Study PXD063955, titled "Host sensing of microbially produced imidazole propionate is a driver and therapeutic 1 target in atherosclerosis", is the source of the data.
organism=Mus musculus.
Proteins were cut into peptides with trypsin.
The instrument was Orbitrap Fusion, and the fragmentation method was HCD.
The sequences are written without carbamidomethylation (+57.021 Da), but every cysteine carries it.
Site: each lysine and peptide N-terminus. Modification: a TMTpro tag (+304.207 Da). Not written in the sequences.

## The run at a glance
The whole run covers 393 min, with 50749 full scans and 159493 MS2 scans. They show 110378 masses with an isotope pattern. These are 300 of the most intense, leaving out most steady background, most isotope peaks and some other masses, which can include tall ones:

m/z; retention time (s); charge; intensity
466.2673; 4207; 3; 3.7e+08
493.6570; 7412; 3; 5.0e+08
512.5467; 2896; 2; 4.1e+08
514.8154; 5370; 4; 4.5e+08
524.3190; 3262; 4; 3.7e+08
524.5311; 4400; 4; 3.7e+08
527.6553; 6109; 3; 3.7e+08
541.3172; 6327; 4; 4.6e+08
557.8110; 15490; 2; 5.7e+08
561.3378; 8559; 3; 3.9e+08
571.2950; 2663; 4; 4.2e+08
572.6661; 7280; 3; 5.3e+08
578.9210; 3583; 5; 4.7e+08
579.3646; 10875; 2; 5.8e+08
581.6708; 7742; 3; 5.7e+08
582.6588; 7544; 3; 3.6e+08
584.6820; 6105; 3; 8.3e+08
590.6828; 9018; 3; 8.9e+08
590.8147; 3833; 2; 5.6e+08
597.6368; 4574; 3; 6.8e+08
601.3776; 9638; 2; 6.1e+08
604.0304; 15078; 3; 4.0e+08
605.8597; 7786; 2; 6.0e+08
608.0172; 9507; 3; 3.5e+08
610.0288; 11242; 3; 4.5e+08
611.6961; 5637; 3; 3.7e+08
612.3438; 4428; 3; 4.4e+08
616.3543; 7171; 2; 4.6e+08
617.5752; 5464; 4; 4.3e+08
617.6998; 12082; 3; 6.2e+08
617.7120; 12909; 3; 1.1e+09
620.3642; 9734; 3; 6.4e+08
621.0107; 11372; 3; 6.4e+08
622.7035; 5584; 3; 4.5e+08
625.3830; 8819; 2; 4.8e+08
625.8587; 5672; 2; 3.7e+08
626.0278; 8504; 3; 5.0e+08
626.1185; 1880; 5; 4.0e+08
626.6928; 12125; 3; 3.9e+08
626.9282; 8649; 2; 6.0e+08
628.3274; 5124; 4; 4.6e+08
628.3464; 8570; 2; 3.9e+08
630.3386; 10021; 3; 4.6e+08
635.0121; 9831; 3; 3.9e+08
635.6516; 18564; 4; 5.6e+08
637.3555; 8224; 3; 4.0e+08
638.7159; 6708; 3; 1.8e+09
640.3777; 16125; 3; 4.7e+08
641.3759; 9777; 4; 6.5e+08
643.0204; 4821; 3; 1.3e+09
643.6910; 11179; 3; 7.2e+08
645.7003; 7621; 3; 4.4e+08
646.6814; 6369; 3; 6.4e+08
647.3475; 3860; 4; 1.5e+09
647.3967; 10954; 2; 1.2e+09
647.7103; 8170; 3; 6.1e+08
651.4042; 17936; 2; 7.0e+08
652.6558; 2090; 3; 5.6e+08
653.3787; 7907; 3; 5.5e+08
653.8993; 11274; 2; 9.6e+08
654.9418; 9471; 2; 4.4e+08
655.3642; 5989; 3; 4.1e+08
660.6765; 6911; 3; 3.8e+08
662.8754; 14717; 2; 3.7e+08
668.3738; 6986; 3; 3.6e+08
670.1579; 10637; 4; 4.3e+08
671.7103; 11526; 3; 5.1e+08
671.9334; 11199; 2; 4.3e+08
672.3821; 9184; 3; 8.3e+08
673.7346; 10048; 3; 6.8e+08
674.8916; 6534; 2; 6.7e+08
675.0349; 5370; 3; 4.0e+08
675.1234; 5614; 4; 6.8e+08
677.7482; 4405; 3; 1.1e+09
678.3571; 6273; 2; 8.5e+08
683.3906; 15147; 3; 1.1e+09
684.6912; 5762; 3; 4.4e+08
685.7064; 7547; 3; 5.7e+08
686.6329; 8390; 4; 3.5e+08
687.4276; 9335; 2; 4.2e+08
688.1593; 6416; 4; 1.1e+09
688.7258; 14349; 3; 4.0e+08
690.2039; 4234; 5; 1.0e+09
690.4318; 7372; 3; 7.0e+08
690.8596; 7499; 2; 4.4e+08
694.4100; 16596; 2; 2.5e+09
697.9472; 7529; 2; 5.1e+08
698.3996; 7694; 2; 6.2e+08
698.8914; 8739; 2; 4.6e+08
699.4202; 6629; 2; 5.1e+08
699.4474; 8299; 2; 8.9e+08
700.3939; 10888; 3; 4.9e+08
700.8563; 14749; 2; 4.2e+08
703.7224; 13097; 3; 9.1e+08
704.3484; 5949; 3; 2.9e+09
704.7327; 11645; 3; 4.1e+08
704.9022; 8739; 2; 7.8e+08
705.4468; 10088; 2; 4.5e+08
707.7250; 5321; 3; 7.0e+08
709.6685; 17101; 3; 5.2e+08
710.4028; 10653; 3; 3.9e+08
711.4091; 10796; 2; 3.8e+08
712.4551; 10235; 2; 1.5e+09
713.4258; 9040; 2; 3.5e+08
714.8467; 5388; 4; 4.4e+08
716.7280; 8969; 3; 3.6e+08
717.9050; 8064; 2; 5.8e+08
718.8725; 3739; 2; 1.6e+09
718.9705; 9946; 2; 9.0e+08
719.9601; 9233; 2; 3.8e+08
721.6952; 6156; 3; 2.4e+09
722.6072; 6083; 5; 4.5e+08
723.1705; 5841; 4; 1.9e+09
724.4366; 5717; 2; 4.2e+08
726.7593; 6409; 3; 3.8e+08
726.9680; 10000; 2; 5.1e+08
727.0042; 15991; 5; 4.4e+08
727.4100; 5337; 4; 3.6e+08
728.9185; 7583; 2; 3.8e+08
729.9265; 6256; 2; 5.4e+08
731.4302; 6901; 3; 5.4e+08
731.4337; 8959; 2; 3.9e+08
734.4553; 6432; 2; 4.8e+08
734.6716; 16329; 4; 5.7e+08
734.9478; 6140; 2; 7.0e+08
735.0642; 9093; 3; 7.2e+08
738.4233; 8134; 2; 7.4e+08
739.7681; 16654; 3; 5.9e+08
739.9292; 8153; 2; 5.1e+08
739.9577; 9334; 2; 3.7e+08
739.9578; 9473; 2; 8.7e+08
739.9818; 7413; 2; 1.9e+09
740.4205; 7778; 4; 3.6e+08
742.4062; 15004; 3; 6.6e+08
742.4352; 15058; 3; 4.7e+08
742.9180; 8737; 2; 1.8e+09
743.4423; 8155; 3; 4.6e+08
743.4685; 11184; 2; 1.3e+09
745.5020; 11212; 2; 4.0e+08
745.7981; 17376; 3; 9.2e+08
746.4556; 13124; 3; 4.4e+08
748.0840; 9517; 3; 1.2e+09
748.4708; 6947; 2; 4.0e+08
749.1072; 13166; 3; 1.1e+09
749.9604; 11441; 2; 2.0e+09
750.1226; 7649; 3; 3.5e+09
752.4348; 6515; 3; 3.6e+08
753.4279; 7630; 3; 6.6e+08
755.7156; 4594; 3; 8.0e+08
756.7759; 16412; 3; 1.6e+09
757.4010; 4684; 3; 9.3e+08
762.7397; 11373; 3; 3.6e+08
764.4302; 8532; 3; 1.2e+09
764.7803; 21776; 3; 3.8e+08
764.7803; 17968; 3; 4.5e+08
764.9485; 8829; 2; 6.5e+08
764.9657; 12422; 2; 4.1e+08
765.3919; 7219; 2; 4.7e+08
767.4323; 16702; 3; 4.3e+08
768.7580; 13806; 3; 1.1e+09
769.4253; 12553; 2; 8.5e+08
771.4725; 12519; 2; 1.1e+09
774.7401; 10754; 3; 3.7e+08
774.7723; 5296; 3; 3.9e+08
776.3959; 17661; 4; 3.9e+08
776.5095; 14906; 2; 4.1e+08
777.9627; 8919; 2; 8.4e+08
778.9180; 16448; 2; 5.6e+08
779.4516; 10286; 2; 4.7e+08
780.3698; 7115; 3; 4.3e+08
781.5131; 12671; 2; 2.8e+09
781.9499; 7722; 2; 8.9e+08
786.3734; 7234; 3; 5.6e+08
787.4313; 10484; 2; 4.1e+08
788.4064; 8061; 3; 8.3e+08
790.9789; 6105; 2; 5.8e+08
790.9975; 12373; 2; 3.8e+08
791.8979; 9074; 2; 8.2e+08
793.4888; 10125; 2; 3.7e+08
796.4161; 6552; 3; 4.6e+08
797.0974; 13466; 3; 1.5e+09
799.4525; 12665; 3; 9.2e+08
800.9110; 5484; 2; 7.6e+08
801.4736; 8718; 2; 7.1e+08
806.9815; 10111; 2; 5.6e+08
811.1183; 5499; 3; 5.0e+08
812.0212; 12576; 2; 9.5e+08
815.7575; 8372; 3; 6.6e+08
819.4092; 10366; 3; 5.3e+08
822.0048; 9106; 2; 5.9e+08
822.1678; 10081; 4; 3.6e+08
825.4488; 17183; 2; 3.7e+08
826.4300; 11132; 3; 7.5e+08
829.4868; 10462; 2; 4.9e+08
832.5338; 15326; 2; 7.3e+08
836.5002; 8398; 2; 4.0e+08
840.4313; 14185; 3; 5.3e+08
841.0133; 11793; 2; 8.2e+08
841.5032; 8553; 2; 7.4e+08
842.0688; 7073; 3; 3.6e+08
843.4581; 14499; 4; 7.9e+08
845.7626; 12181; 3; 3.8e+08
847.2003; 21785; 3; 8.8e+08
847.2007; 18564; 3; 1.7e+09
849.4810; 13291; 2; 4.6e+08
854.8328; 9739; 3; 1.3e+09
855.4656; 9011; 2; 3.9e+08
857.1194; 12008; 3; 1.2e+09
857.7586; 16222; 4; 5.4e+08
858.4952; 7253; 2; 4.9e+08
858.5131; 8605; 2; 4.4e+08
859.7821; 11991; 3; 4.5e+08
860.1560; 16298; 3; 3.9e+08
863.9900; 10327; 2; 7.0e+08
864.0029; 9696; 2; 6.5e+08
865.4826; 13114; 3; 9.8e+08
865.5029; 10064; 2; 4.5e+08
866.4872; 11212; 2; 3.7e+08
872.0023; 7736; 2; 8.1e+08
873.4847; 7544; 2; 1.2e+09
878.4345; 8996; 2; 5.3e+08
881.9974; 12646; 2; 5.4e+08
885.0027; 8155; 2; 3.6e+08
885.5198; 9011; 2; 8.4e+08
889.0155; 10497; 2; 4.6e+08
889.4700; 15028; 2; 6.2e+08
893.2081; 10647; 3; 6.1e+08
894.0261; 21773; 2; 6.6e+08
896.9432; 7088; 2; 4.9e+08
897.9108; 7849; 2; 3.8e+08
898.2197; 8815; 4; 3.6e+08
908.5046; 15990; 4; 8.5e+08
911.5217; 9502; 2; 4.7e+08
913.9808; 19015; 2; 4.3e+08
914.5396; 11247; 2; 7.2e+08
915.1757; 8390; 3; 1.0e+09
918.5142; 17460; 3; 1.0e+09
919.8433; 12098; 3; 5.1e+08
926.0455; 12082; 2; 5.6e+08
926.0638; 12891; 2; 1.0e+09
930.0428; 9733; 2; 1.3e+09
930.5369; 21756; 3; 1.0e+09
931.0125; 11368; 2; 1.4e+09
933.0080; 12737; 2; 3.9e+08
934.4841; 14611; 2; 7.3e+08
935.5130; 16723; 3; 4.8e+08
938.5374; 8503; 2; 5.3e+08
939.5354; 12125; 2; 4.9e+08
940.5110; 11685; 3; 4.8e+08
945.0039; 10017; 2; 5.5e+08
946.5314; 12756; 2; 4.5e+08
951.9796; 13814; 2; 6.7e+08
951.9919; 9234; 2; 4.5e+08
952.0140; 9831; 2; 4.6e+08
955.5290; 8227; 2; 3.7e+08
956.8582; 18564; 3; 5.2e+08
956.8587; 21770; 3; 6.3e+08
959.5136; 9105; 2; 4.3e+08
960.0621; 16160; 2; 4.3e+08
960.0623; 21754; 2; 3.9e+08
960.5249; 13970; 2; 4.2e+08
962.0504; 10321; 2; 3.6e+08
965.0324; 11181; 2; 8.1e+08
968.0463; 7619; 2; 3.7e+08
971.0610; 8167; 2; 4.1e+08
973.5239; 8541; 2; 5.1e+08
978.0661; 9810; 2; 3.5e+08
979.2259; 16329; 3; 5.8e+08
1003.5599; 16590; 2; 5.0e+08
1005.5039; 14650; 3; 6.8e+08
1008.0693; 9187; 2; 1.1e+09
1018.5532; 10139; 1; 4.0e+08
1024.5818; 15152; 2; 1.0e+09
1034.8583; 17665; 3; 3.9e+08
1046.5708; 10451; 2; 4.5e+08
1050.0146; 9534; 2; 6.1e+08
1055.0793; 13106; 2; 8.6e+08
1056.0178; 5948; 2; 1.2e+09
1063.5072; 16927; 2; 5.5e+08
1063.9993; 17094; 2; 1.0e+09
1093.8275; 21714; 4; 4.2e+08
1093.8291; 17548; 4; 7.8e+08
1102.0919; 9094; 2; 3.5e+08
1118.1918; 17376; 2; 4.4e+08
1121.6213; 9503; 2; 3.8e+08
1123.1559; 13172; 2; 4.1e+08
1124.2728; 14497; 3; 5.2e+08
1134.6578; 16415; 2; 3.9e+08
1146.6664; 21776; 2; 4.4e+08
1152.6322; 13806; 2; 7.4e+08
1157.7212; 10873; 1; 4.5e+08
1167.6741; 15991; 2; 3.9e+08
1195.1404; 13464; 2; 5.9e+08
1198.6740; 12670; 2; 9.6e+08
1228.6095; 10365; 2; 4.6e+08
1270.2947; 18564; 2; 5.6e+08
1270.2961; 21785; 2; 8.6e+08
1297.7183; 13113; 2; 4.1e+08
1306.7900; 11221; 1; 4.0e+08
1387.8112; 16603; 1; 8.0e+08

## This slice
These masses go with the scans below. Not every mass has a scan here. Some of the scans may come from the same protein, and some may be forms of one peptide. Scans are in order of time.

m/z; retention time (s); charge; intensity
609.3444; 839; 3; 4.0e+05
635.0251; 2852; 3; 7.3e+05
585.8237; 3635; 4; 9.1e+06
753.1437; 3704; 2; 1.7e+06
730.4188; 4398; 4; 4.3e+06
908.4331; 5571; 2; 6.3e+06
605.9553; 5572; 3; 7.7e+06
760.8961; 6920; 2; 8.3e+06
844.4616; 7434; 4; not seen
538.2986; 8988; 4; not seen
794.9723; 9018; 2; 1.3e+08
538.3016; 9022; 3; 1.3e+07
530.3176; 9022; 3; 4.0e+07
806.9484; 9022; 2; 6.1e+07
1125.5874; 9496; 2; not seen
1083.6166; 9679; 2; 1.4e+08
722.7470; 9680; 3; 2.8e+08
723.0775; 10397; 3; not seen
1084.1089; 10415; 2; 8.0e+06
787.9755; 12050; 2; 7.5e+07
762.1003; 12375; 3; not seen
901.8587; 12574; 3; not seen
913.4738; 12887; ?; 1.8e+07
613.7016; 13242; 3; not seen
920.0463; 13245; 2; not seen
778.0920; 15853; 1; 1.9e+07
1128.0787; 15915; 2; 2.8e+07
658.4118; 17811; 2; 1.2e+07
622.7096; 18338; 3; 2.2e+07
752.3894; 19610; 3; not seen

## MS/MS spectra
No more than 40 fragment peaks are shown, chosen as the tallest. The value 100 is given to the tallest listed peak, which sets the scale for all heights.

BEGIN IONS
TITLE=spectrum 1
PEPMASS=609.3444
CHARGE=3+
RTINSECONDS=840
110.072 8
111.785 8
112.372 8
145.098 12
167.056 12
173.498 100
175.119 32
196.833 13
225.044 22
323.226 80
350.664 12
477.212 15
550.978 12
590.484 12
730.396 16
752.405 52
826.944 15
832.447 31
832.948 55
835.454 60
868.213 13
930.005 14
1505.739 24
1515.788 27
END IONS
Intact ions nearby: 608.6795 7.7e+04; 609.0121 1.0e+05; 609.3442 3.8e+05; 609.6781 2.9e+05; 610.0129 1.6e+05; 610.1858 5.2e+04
Sequence: no peptide assigned

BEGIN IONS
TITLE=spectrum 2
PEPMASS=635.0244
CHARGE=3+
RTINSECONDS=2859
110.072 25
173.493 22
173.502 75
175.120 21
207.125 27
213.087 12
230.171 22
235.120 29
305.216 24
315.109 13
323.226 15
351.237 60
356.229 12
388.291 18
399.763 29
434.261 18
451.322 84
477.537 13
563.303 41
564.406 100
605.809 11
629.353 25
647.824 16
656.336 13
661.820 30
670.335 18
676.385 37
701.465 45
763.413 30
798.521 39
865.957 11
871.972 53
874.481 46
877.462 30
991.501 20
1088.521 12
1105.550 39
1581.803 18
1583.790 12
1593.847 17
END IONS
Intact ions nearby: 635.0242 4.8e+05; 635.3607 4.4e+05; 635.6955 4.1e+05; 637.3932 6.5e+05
Sequence: EEISNNNPHLK
ID confidence: high, 99%
Assignments: y2 = 564.406, y1 = 451.322, y3^2+ = 351.237, y3 = 701.465, b2 = 563.303, b7 = 1105.550, y4 = 798.521, b3 = 676.385, b5 = 877.462, b4 = 763.413, b9-17^2+ = 661.820, int PH = 235.120, y4^2+ = 399.763, int PH-28 = 207.125, prec-17^3+ = 629.353, H immonium = 110.072, cleaved tag = 305.216, b6 = 991.501, b9^2+ = 670.335, b1 = 434.261, b7-17 = 1088.521

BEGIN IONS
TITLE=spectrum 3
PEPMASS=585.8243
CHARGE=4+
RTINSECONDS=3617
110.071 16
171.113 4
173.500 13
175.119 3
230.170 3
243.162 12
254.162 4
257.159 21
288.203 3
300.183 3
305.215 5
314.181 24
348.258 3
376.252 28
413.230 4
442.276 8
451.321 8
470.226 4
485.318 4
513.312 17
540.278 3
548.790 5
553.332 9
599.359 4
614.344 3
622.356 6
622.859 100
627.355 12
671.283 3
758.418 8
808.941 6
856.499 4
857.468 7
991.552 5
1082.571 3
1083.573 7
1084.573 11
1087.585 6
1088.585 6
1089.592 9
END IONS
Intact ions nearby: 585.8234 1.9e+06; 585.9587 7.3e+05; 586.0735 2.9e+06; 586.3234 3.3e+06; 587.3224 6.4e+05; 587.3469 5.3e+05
Sequence: AHNPTGVDPRPEQWK
ID confidence: high, 99%
Assignments: y7^2+ = 622.859, b1 = 376.252, b3^2+ = 314.181, b2^2+ = 257.159, b2 = 513.312, H immonium = 110.071, b3 = 627.355, y1 = 451.321, y10^2+ = 758.418, y12^2+ = 857.468, y11^2+ = 808.941, b8^2+ = 548.790, cleaved tag = 305.215, y5 = 991.552, b5^2+ = 413.230, int PTGVD = 470.226, int PR = 254.162, a2 = 485.318, a3 = 599.359, b8-17^2+ = 540.278, y7-17^2+ = 614.344, a1 = 348.258

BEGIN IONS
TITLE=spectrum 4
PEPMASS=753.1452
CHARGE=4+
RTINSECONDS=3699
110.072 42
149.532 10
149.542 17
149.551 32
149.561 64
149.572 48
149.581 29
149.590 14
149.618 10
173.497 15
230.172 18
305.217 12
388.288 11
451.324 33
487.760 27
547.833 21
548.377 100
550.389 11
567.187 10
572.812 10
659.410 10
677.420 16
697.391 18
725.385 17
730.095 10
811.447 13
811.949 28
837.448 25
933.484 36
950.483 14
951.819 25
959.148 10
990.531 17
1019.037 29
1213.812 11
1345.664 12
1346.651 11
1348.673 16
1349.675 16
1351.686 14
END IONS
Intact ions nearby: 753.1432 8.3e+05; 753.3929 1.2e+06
Sequence: QKNN(deam)GQNLDEDLGHCEPK
ID confidence: medium, 80%
Other candidates: QKN(deam)NGQNLDEDLGHCEPK (very low, 10%)
Assignments, taking the likeliest candidate: y2 = 548.377, H immonium = 110.072, b11^2+ = 933.484, y1 = 451.324, y5^2+ = 487.760, y4 = 837.448, b4^2+ = 547.833, b7^2+ = 697.391, y3 = 677.420, b9^2+ = 811.447, cleaved tag = 305.217, y3-18 = 659.410, y7^2+ = 572.812

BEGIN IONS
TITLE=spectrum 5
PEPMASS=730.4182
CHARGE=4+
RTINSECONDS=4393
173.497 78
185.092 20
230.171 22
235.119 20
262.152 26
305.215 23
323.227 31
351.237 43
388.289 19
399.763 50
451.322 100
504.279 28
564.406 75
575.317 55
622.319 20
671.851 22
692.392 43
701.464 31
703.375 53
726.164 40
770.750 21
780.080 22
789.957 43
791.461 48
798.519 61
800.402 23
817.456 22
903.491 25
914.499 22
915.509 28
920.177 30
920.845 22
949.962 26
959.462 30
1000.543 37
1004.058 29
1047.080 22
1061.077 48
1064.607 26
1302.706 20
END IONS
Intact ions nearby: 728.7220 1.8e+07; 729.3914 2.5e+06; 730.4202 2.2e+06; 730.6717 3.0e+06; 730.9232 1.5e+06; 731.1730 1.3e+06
Compared with scan 2, the neutral mass is about 1015.59 Da heavier. Shared peaks include that scan's y1, y2, y3, y3^2+, y4 and y4^2+.
Sequence: ATQSVPKEEISNNNPHLK
ID confidence: fairly high, 90%
Assignments: y1 = 451.322, y2 = 564.406, y4 = 798.519, y4^2+ = 399.763, b14^2+ = 1061.077, b5 = 791.461, y3^2+ = 351.237, b9^2+ = 789.957, b4 = 692.392, prec-17^4+ = 726.164, y3 = 701.464, b13^2+ = 1004.058, y13^2+ = 1064.607, cleaved tag = 305.215, int PH = 235.119

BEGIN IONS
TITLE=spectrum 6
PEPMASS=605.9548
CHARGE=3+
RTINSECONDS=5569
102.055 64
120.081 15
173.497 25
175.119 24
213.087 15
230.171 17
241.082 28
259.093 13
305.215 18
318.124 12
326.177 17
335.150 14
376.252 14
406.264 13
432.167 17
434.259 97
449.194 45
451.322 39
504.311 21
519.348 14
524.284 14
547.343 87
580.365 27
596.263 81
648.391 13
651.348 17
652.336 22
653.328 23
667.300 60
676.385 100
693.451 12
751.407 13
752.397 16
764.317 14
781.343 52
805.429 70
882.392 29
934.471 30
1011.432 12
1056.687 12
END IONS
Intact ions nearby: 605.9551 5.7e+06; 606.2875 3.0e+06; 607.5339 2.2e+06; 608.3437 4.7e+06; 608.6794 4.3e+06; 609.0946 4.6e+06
Sequence: ELEEETNAFNCR
ID confidence: high, 99%
Assignments: b3 = 676.385, b1 = 434.259, b2 = 547.343, y4 = 596.263, b4 = 805.429, E immonium = 102.055, y5 = 667.300, y6 = 781.343, y3 = 449.194, b5 = 934.471, y7 = 882.392, int EE-18 = 241.082, y1 = 175.119, cleaved tag = 305.215, y3-17 = 432.167, F immonium = 120.081, a2 = 519.348, y6-17 = 764.317, y2 = 335.150, a3 = 648.391, int EE = 259.093, a1 = 406.264, y2-17 = 318.124, y8 = 1011.432

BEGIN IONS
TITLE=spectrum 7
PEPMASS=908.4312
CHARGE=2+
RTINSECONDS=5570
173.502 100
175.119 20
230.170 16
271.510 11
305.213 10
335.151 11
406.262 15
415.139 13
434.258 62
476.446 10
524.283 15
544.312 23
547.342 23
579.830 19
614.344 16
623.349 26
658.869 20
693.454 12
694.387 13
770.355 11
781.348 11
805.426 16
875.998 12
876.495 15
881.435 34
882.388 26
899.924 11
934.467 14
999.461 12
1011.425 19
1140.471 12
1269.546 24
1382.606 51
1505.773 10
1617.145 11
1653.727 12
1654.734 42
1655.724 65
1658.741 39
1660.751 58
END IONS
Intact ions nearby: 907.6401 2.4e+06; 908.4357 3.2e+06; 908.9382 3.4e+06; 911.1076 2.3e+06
The same neutral mass as scan 6, at another charge and at about the same time. Recurring here: scan 6's b2, b4, b5, y1, y2, y6, y7 and y8.
Sequence: ELEEETNAFNCR
ID confidence: high, 99%
Assignments: b1 = 434.258, y11 = 1382.606, y7 = 882.388, b2 = 547.342, y1 = 175.119, y8 = 1011.425, b4 = 805.426, a1 = 406.262, b5 = 934.467, y9 = 1140.471, prec-17^2+ = 899.924, y6 = 781.348, y2 = 335.151, cleaved tag = 305.213

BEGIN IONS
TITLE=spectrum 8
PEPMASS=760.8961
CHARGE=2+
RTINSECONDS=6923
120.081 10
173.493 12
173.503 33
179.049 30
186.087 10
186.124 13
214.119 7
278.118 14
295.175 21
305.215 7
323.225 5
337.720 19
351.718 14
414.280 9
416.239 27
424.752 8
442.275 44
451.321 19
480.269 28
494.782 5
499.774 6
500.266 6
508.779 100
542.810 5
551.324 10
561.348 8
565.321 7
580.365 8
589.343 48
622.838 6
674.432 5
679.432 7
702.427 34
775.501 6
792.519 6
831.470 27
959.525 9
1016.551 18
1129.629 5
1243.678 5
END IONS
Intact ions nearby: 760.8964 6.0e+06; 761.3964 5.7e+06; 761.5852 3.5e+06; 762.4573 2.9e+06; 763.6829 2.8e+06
Sequence: HFIEQGINVC
ID confidence: high, 99%
Assignments: b6^2+ = 508.779, b2 = 589.343, b1 = 442.275, b3 = 702.427, y1 = 179.049, b5^2+ = 480.269, b4 = 831.470, b6 = 1016.551, y2 = 278.118, int NV-28 = 186.124, F immonium = 120.081, int QG = 186.087, b5 = 959.525, a1 = 414.280, a2 = 561.348, int NV = 214.119, cleaved tag = 305.215, b7^2+ = 565.321, b6-17^2+ = 500.266, b6-18^2+ = 499.774, a3 = 674.432, b7 = 1129.629, b8 = 1243.678

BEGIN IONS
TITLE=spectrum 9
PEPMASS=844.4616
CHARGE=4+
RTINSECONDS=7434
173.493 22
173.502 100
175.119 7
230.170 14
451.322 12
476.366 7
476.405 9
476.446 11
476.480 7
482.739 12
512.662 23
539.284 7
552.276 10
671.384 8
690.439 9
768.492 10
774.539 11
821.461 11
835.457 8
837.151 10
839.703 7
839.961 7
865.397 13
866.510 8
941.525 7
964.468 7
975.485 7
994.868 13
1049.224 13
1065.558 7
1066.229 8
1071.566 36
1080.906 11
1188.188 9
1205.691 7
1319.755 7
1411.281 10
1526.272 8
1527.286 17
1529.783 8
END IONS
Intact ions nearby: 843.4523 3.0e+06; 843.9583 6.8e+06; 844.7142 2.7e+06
Sequence: SCPSEVLVCTTSPDRPGPPTRPLIK isolated at M+2
ID confidence: fairly high, 90%
Assignments: y11^3+ = 512.662, b5 = 865.397, y1 = 451.322, y4 = 774.539, y23^2+ = 1411.281, b2 = 552.276, y11^2+ = 768.492, y10^2+ = 690.439, b6 = 964.468, prec-17^4+ = 839.703

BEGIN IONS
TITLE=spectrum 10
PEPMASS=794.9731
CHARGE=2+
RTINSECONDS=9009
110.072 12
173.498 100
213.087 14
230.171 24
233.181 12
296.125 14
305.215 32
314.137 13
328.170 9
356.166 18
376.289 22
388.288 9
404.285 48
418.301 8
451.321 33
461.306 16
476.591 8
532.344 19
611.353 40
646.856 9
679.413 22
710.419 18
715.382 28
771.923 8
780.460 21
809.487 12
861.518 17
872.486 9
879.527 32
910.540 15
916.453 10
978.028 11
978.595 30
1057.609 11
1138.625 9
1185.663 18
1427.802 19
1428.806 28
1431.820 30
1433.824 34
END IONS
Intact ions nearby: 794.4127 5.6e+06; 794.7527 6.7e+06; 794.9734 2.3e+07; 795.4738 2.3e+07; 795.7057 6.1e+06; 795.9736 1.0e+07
Sequence: VGAFTVVCK
ID confidence: high, 99%
Assignments: b1 = 404.285, y2 = 611.353, y1 = 451.321, b6 = 879.527, cleaved tag = 305.215, b7 = 978.595, a1 = 376.289, b4 = 679.413, b5 = 780.460, b3 = 532.344, y3 = 710.419, y8 = 1185.663, b6-18 = 861.518, b2 = 461.306, y5 = 910.540, y4 = 809.487, y6 = 1057.609, b8 = 1138.625

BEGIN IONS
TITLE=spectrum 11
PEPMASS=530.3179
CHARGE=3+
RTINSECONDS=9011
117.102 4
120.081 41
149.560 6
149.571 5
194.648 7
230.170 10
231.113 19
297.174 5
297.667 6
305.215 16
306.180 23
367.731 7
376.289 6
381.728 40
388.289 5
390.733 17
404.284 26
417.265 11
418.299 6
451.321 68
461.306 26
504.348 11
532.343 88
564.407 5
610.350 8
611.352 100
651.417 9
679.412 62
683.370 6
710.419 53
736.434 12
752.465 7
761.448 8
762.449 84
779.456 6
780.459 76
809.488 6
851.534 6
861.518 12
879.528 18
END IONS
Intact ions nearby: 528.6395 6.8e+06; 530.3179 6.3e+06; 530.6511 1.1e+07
The same neutral mass as scan 10, in a different charge state and at about the same time. Recurring here: that scan's b3, b4, b5, b6, y1, y2, y3 and y4.
Sequence: VGAFTVVCK
ID confidence: high, 99%
Assignments: y2 = 611.352, b3 = 532.343, b5-18 = 762.449, b5 = 780.459, y1 = 451.321, b4 = 679.412, y3 = 710.419, F immonium = 120.081, b2 = 461.306, b1 = 404.284, y2^2+ = 306.180, b6 = 879.528, cleaved tag = 305.215, b6-18 = 861.518, a3 = 504.348, a4 = 651.417, a5 = 752.465, a6 = 851.534, a1 = 376.289, y4 = 809.488, y2-17^2+ = 297.667

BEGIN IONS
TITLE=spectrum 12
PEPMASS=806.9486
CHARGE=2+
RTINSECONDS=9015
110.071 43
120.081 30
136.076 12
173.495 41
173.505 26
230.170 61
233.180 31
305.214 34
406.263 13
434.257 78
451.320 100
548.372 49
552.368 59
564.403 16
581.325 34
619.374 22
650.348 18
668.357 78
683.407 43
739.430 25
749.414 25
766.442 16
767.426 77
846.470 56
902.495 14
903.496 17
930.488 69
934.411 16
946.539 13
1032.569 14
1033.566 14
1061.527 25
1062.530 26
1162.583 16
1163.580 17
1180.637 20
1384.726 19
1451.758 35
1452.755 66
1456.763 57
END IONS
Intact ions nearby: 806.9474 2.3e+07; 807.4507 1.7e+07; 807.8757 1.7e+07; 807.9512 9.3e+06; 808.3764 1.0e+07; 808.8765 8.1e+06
Sequence: EFSVYMTK
ID confidence: high, 99%
Assignments: y1 = 451.320, b3 = 668.357, b1 = 434.257, b4 = 767.426, b5 = 930.488, y2 = 552.368, y4 = 846.470, y3 = 683.407, b2 = 581.325, cleaved tag = 305.214, F immonium = 120.081, b6 iso1 = 1062.530, b4-18 = 749.414, b6 = 1061.527, a4 = 739.430, b3-18 = 650.348, b7 iso1 = 1163.580, b7 = 1162.583, y6 iso1 = 1033.566, y6 = 1032.569, a5 = 902.495, a1 = 406.263, Y immonium = 136.076

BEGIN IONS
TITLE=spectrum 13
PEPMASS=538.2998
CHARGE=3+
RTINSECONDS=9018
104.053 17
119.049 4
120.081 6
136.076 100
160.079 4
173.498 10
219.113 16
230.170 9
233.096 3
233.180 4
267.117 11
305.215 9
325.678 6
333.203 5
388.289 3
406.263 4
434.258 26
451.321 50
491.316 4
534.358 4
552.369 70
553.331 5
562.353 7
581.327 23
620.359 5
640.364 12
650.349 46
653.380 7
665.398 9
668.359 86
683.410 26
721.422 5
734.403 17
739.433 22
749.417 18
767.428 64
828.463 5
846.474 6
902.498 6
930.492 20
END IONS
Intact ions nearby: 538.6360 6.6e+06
Same neutral mass as scan 12, at another charge and at about the same time. Recurring here: scan 12's b2, b3, b4, b5, y1, y2, y3 and y4.
Sequence: EFSVYMTK
ID confidence: high, 99%
Assignments: Y immonium = 136.076, b3 = 668.359, y2 = 552.369, b4 = 767.428, y1 = 451.321, b3-18 = 650.349, b1 = 434.258, y3 = 683.410, b2 = 581.327, a4 = 739.433, b5 = 930.492, b4-18 = 749.417, M immonium = 104.053, a3 = 640.364, cleaved tag = 305.215, y3-18 = 665.398, F immonium = 120.081, y4 = 846.474, a5 = 902.498, y3-18^2+ = 333.203, y4-18 = 828.463, a2 = 553.331, y2-18 = 534.358, a1 = 406.263, int MT = 233.096

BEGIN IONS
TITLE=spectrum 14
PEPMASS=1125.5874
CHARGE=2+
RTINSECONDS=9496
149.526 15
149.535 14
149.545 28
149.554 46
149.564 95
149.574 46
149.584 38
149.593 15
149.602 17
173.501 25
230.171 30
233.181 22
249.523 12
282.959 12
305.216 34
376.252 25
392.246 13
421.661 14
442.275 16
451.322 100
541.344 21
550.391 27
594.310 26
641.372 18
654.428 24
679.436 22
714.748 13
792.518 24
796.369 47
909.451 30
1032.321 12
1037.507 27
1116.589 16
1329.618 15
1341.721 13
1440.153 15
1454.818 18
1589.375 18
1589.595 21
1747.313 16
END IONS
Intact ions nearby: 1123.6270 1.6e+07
Sequence: SSDSDLQEYELEVK
ID confidence: high, 99%
Assignments: y1 = 451.322, b5 = 796.369, cleaved tag = 305.216, b6 = 909.451, b7 = 1037.507, y2 = 550.391, b3 = 594.310, y4 = 792.518, y3 = 679.436, y9 = 1454.818, prec-18^2+ = 1116.589, b9 = 1329.618, y8 = 1341.721, b1 = 392.246

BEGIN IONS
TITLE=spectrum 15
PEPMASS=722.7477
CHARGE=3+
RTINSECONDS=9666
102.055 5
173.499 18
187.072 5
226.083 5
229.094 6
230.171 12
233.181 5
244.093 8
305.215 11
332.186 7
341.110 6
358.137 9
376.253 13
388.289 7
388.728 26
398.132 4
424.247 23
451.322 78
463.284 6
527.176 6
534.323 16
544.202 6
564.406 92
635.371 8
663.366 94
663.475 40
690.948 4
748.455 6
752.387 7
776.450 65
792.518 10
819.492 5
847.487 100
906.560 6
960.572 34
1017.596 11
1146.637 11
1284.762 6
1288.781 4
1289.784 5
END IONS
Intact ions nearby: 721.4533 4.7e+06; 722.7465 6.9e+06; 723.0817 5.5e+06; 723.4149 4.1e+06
Sequence: ASAELALGENNEVLK
ID confidence: high, 99%
Assignments: b6 = 847.487, b4 = 663.366, y2 = 564.406, y1 = 451.322, b5 = 776.450, y3 = 663.475, b7 = 960.572, b3 = 534.323, b1 = 376.253, cleaved tag = 305.215, b9 = 1146.637, b8 = 1017.596, y4 = 792.518, int ENN = 358.137, a4 = 635.371, int EN = 244.093, int NN = 229.094, b2 = 463.284, y5 = 906.560, a5 = 748.455, int EN-18 = 226.083, a6 = 819.492, int GE = 187.072, E immonium = 102.055

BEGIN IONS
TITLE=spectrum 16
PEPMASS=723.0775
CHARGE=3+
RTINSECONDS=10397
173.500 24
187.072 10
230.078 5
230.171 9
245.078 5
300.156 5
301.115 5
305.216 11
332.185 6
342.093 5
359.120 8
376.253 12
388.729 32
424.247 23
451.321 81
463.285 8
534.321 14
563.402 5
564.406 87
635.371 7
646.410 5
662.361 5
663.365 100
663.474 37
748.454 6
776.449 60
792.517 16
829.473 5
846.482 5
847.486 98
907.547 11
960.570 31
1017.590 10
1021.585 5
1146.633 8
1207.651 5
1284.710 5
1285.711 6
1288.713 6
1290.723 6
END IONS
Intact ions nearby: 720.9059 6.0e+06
Compared with scan 15, the neutral mass is about 0.99 Da heavier. Shared peaks include scan 15's b6, b7, b8, b9, y1, y2, y3 and y4. Moved by the same mass: that scan's y5 to 907.547.
Sequence: ASAELALGENN(deam)EVLK
ID confidence: fairly high, 95%
Other candidates: ASAELALGEN(deam)NEVLK (very low, 5%)
Assignments, taking the likeliest candidate: b4 = 663.365, b6 = 847.486, y2 = 564.406, y1 = 451.321, b5 = 776.449, y3 = 663.474, b7 = 960.570, y4 = 792.517, b3 = 534.321, b1 = 376.253, y5 = 907.547, cleaved tag = 305.216, int GE = 187.072, b8 = 1017.590, int ENN(deam) = 359.120, b2 = 463.285, b9 = 1146.633, a4 = 635.371, a5 = 748.454, y6 = 1021.585, y8 = 1207.651, int LGE = 300.156, int N(deam)E = 245.078, int NN(deam) = 230.078, int GEN = 301.115, b6-18 = 829.473

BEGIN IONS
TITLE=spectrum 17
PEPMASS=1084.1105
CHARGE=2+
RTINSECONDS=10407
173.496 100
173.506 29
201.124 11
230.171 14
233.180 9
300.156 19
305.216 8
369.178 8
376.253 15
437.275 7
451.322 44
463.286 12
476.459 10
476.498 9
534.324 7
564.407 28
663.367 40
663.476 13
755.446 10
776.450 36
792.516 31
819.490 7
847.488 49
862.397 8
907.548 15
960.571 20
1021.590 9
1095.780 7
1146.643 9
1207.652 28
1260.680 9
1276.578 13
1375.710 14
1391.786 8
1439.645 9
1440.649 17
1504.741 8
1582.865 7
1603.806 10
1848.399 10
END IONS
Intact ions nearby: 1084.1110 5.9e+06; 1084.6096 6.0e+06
Same neutral mass as scan 16, at another charge and at about the same time. The peaks in common include that scan's b9, y1, y2, y3, y4, y5, y6 and y8.
Sequence: ASAELALGENN(deam)EVLK
ID confidence: high, 99%
Assignments: b6 = 847.488, y1 = 451.322, b4 = 663.367, b5 = 776.450, y4 = 792.516, y2 = 564.407, y8 = 1207.652, b7 = 960.571, int LGE = 300.156, y5 = 907.548, b1 = 376.253, b11 = 1375.710, y3 = 663.476, b2 = 463.286, b13 = 1603.806, b9 = 1146.643, b10 = 1260.680, y6 = 1021.590, cleaved tag = 305.216, b12 = 1504.741, y10 = 1391.786, b3 = 534.324, a6 = 819.490

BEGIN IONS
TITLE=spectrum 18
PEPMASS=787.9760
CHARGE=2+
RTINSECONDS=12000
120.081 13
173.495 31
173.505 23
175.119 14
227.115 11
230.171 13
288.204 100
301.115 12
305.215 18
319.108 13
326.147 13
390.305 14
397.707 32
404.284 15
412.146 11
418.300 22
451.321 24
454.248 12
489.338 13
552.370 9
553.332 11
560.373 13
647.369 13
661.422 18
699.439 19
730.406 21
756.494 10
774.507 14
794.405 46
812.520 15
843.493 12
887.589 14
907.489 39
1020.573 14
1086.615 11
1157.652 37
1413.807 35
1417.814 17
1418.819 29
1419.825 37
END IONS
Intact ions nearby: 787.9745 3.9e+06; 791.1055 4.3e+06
Sequence: IAATILTSPDLR
ID confidence: high, 99%
Assignments: y2 = 288.204, y11 = 1157.652, b1 = 418.300, cleaved tag = 305.215, b4 = 661.422, b6 = 887.589, a1 = 390.305, b5 = 774.507, y1 = 175.119, b2 = 489.338, b3 = 560.373, y10 = 1086.615, b5-18 = 756.494

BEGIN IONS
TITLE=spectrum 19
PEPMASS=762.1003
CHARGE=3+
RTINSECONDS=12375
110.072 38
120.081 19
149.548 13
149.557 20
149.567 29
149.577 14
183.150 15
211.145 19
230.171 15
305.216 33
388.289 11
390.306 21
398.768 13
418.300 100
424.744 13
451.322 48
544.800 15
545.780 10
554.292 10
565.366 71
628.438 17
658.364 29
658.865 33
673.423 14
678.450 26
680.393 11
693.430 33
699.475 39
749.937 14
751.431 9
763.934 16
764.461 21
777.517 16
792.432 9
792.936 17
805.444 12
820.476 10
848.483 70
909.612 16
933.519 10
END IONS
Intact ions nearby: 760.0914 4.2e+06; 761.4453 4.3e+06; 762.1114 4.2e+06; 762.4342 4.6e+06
Sequence: IFQANNDATEVVLNK
ID confidence: high, 99%
Assignments: b1 = 418.300, b2 = 565.366, y1 = 451.322, cleaved tag = 305.216, b3 = 693.430, y3 = 678.450, a1 = 390.306, b4 = 764.461, F immonium = 120.081, y4 = 777.517

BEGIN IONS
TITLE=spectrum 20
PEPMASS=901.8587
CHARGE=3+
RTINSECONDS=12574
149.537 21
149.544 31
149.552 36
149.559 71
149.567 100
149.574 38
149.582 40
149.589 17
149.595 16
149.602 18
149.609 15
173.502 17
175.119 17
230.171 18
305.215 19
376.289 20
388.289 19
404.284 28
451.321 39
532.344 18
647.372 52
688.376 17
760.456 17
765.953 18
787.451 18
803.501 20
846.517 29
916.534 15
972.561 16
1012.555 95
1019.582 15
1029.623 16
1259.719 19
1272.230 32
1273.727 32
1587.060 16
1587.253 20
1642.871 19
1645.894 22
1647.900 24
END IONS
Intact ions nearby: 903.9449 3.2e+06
Sequence: VQDILSGIEKPQVSNIQAR
ID confidence: high, 99%
Assignments: y9 = 1012.555, b3 = 647.372, b10^2+ = 846.517, b1 = 404.284, a1 = 376.289, b9 = 1259.719, cleaved tag = 305.215, b2 = 532.344, y7 = 787.451, b4 = 760.456, y1 = 175.119, y6 = 688.376, y15^2+ = 972.561

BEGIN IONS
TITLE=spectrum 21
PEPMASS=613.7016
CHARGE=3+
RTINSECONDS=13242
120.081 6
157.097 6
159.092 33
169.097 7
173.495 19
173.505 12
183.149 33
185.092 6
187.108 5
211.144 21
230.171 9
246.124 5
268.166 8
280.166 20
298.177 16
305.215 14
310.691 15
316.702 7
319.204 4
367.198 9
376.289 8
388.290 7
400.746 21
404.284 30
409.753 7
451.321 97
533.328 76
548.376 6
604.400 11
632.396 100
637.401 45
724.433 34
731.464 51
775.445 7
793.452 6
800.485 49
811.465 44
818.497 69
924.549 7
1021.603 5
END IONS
Sequence: VEVVSPLSSWK
ID confidence: high, 99%
Assignments: b3 = 632.396, y1 = 451.321, b2 = 533.328, b5 = 818.497, b4 = 731.464, b5-18 = 800.485, y2 = 637.401, y4 = 811.465, y3 = 724.433, W immonium = 159.092, int PL-28 = 183.149, b1 = 404.284, int PL = 211.144, int SPL-18 = 280.166, int SPL = 298.177, y2-17^2+ = 310.691, cleaved tag = 305.215, a3 = 604.400, a1 = 376.289, y5 = 924.549, int VS-18 = 169.097, int SP-28 = 157.097, int SP = 185.092, y4-18 = 793.452, y6 = 1021.603, int VS = 187.108, y2^2+ = 319.204

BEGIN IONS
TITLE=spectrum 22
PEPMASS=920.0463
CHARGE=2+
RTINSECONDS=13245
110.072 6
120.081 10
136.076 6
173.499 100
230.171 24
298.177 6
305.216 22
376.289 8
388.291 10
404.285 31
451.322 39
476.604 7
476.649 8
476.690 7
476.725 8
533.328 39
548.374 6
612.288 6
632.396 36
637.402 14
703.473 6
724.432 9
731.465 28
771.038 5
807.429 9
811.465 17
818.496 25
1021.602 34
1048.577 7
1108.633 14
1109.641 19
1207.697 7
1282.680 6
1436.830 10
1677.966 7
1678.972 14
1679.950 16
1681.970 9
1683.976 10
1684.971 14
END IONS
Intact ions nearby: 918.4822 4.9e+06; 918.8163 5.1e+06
Same neutral mass as scan 21, in a different charge state and at about the same time. Recurring here: scan 21's b3, b4, b5, y1, y2, y3, y4 and y6.
Sequence: VEVVSPLSSWK
ID confidence: high, 99%
Assignments: y1 = 451.322, b2 = 533.328, b3 = 632.396, y6 = 1021.602, b1 = 404.285, b4 = 731.465, b5 = 818.496, cleaved tag = 305.216, y7 iso1 = 1109.641, y4 = 811.465, y7 = 1108.633, y2 = 637.402, y3 = 724.432, a1 = 376.289, y8 = 1207.697, a4 = 703.473, int SPL = 298.177

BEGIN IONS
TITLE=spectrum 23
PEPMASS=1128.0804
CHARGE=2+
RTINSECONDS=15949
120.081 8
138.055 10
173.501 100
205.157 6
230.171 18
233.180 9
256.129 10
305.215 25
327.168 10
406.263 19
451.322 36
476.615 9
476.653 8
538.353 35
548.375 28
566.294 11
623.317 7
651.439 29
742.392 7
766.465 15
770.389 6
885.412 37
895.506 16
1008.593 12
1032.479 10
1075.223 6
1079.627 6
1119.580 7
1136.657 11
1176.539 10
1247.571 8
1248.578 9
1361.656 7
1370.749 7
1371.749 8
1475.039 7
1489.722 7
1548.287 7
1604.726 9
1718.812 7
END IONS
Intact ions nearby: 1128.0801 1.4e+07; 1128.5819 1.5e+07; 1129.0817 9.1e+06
Sequence: TCGFDFSGALEDISK
ID confidence: high, 99%
Assignments: b5 = 885.412, y1 = 451.322, y2 = 538.353, y3 = 651.439, cleaved tag = 305.215, b1 = 406.263, y5 = 895.506, y4 = 766.465, y6 = 1008.593, y8 = 1136.657, b2 = 566.294, b6 = 1032.479, b8 = 1176.539, b12 = 1604.726, b9 iso1 = 1248.578, y10 iso1 = 1371.749, b9 = 1247.571, F immonium = 120.081, b3 = 623.317, y10 = 1370.749, a4 = 742.392, prec-17^2+ = 1119.580, b4 = 770.389, y7 = 1079.627

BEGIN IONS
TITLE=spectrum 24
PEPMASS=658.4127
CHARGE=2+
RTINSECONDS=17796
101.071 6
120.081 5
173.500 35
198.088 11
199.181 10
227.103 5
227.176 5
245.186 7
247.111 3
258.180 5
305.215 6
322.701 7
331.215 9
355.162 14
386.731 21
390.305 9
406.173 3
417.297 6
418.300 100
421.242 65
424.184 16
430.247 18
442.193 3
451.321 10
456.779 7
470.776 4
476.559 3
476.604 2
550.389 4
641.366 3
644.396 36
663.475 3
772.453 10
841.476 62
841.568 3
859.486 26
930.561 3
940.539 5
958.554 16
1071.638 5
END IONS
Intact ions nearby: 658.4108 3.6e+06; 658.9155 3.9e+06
Sequence: IPEQSVLLL
ID confidence: high, 99%
Assignments: b1 = 418.300, b5-18 = 841.476, b3 = 644.396, b5 = 859.486, b6 = 958.554, int PEQ = 355.162, b4 = 772.453, a1 = 390.305, y2 = 245.186, cleaved tag = 305.215, Q immonium = 101.071, b6-18 = 940.539, int PE = 227.103, y2-18 = 227.176, b7 = 1071.638, int PEQS = 442.193, a6 = 930.561

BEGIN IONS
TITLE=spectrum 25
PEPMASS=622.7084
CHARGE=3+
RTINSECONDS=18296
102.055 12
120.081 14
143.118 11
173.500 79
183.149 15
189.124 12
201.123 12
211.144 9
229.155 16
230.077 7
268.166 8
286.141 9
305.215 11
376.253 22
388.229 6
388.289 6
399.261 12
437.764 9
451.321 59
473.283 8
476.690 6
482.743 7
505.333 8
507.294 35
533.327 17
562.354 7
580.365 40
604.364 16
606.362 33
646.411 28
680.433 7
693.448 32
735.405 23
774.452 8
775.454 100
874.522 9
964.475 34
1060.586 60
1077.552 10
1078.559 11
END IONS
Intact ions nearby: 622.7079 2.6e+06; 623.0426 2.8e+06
Sequence: DLLEVADILEK
ID confidence: high, 99%
Assignments: b4 = 775.454, b7 = 1060.586, y1 = 451.321, y2 = 580.365, y3 = 693.448, b3 = 646.411, b2 = 533.327, E immonium = 102.055, cleaved tag = 305.215, int VAD = 286.141, b5 = 874.522, a2 = 505.333, y2-18 = 562.354

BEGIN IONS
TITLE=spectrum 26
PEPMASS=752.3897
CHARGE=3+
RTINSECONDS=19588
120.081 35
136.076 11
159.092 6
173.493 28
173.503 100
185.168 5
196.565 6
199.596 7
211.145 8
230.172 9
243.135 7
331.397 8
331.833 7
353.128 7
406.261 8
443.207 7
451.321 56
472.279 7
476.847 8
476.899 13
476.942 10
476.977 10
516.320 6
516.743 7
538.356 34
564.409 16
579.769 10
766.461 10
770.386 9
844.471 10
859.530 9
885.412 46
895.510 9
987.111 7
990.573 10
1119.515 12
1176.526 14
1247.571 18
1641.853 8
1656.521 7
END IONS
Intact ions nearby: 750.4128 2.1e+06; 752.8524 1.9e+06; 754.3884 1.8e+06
The same neutral mass as scan 23, at another charge, but 61 min later. Shared peaks include scan 23's b4, b5, b8, b9, y1, y2, y4 and y5.
Sequence: TCGFDFSGALEDISK
ID confidence: high, 99%
Assignments: y1 = 451.321, b5 = 885.412, F immonium = 120.081, y2 = 538.356, b9 = 1247.571, b8 = 1176.526, b7 = 1119.515, y6-18 = 990.573, y4 = 766.461, y5 = 895.510, b4 = 770.386, b1 = 406.261, int LE = 243.135

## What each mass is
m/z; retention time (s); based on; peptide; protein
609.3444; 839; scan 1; not assigned; -
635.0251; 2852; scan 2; EEISNNNPHLK; Grpel1
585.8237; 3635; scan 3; AHNPTGVDPRPEQWK; Got2
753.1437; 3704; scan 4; QKNN(deam)GQNLDEDLGHCEPK (site uncertain); Grpel1
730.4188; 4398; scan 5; ATQSVPKEEISNNNPHLK; Grpel1
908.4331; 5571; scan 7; ELEEETNAFNCR; Septin8
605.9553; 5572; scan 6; ELEEETNAFNCR; Septin8
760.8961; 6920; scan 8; HFIEQGINVC; Got2
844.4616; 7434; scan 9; SCPSEVLVCTTSPDRPGPPTRPLIK isolated at M+2; Fndc3b
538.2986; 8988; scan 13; EFSVYMTK; Got2
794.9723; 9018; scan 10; VGAFTVVCK; Got2
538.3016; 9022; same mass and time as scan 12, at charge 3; EFSVYMTK; Got2
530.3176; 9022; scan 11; VGAFTVVCK; Got2
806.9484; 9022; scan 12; EFSVYMTK; Got2
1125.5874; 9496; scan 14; SSDSDLQEYELEVK; Fndc3b
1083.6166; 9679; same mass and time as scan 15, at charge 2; ASAELALGENNEVLK; Got2
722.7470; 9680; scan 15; ASAELALGENNEVLK; Got2
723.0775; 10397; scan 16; ASAELALGENN(deam)EVLK (site uncertain); Got2
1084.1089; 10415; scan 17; ASAELALGENN(deam)EVLK; Got2
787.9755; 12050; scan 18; IAATILTSPDLR; Got2
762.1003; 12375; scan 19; IFQANNDATEVVLNK; Nrp2
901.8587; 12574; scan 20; VQDILSGIEKPQVSNIQAR; Fndc3b
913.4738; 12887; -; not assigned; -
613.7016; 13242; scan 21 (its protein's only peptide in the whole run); VEVVSPLSSWK; Pigu (rests on one peptide)
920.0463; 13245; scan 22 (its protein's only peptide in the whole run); VEVVSPLSSWK; Pigu (rests on one peptide)
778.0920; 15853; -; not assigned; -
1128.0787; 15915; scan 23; TCGFDFSGALEDISK; Got2
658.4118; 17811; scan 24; IPEQSVLLL; Got2
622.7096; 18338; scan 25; DLLEVADILEK; Grpel1
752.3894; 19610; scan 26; TCGFDFSGALEDISK; Got2

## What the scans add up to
- Scans 2, 4, 5 and 25: 4 peptides of GrpE protein homolog 1, mitochondrial (Grpel1, Q99LP6). These scans cover residues 33-50 and 110-138 of its 217 residues.
- Scans 3, 8, 10, 11, 12, 13, 15, 16, 17, 18, 23, 24 and 26: 8 peptides of Aspartate aminotransferase, mitochondrial (Got2, P05202). These scans cover residues 108-122, 186-209, 213-227, 263-272, 288-296, 326-337 and 397-404 of its 430 residues.
- Scans 9, 14 and 20: 3 peptides of Fibronectin type III domain-containing protein 3B (Fndc3b, Q6NWW9). These scans cover residues 260-273, 275-293 and 560-584 of its 1207 residues.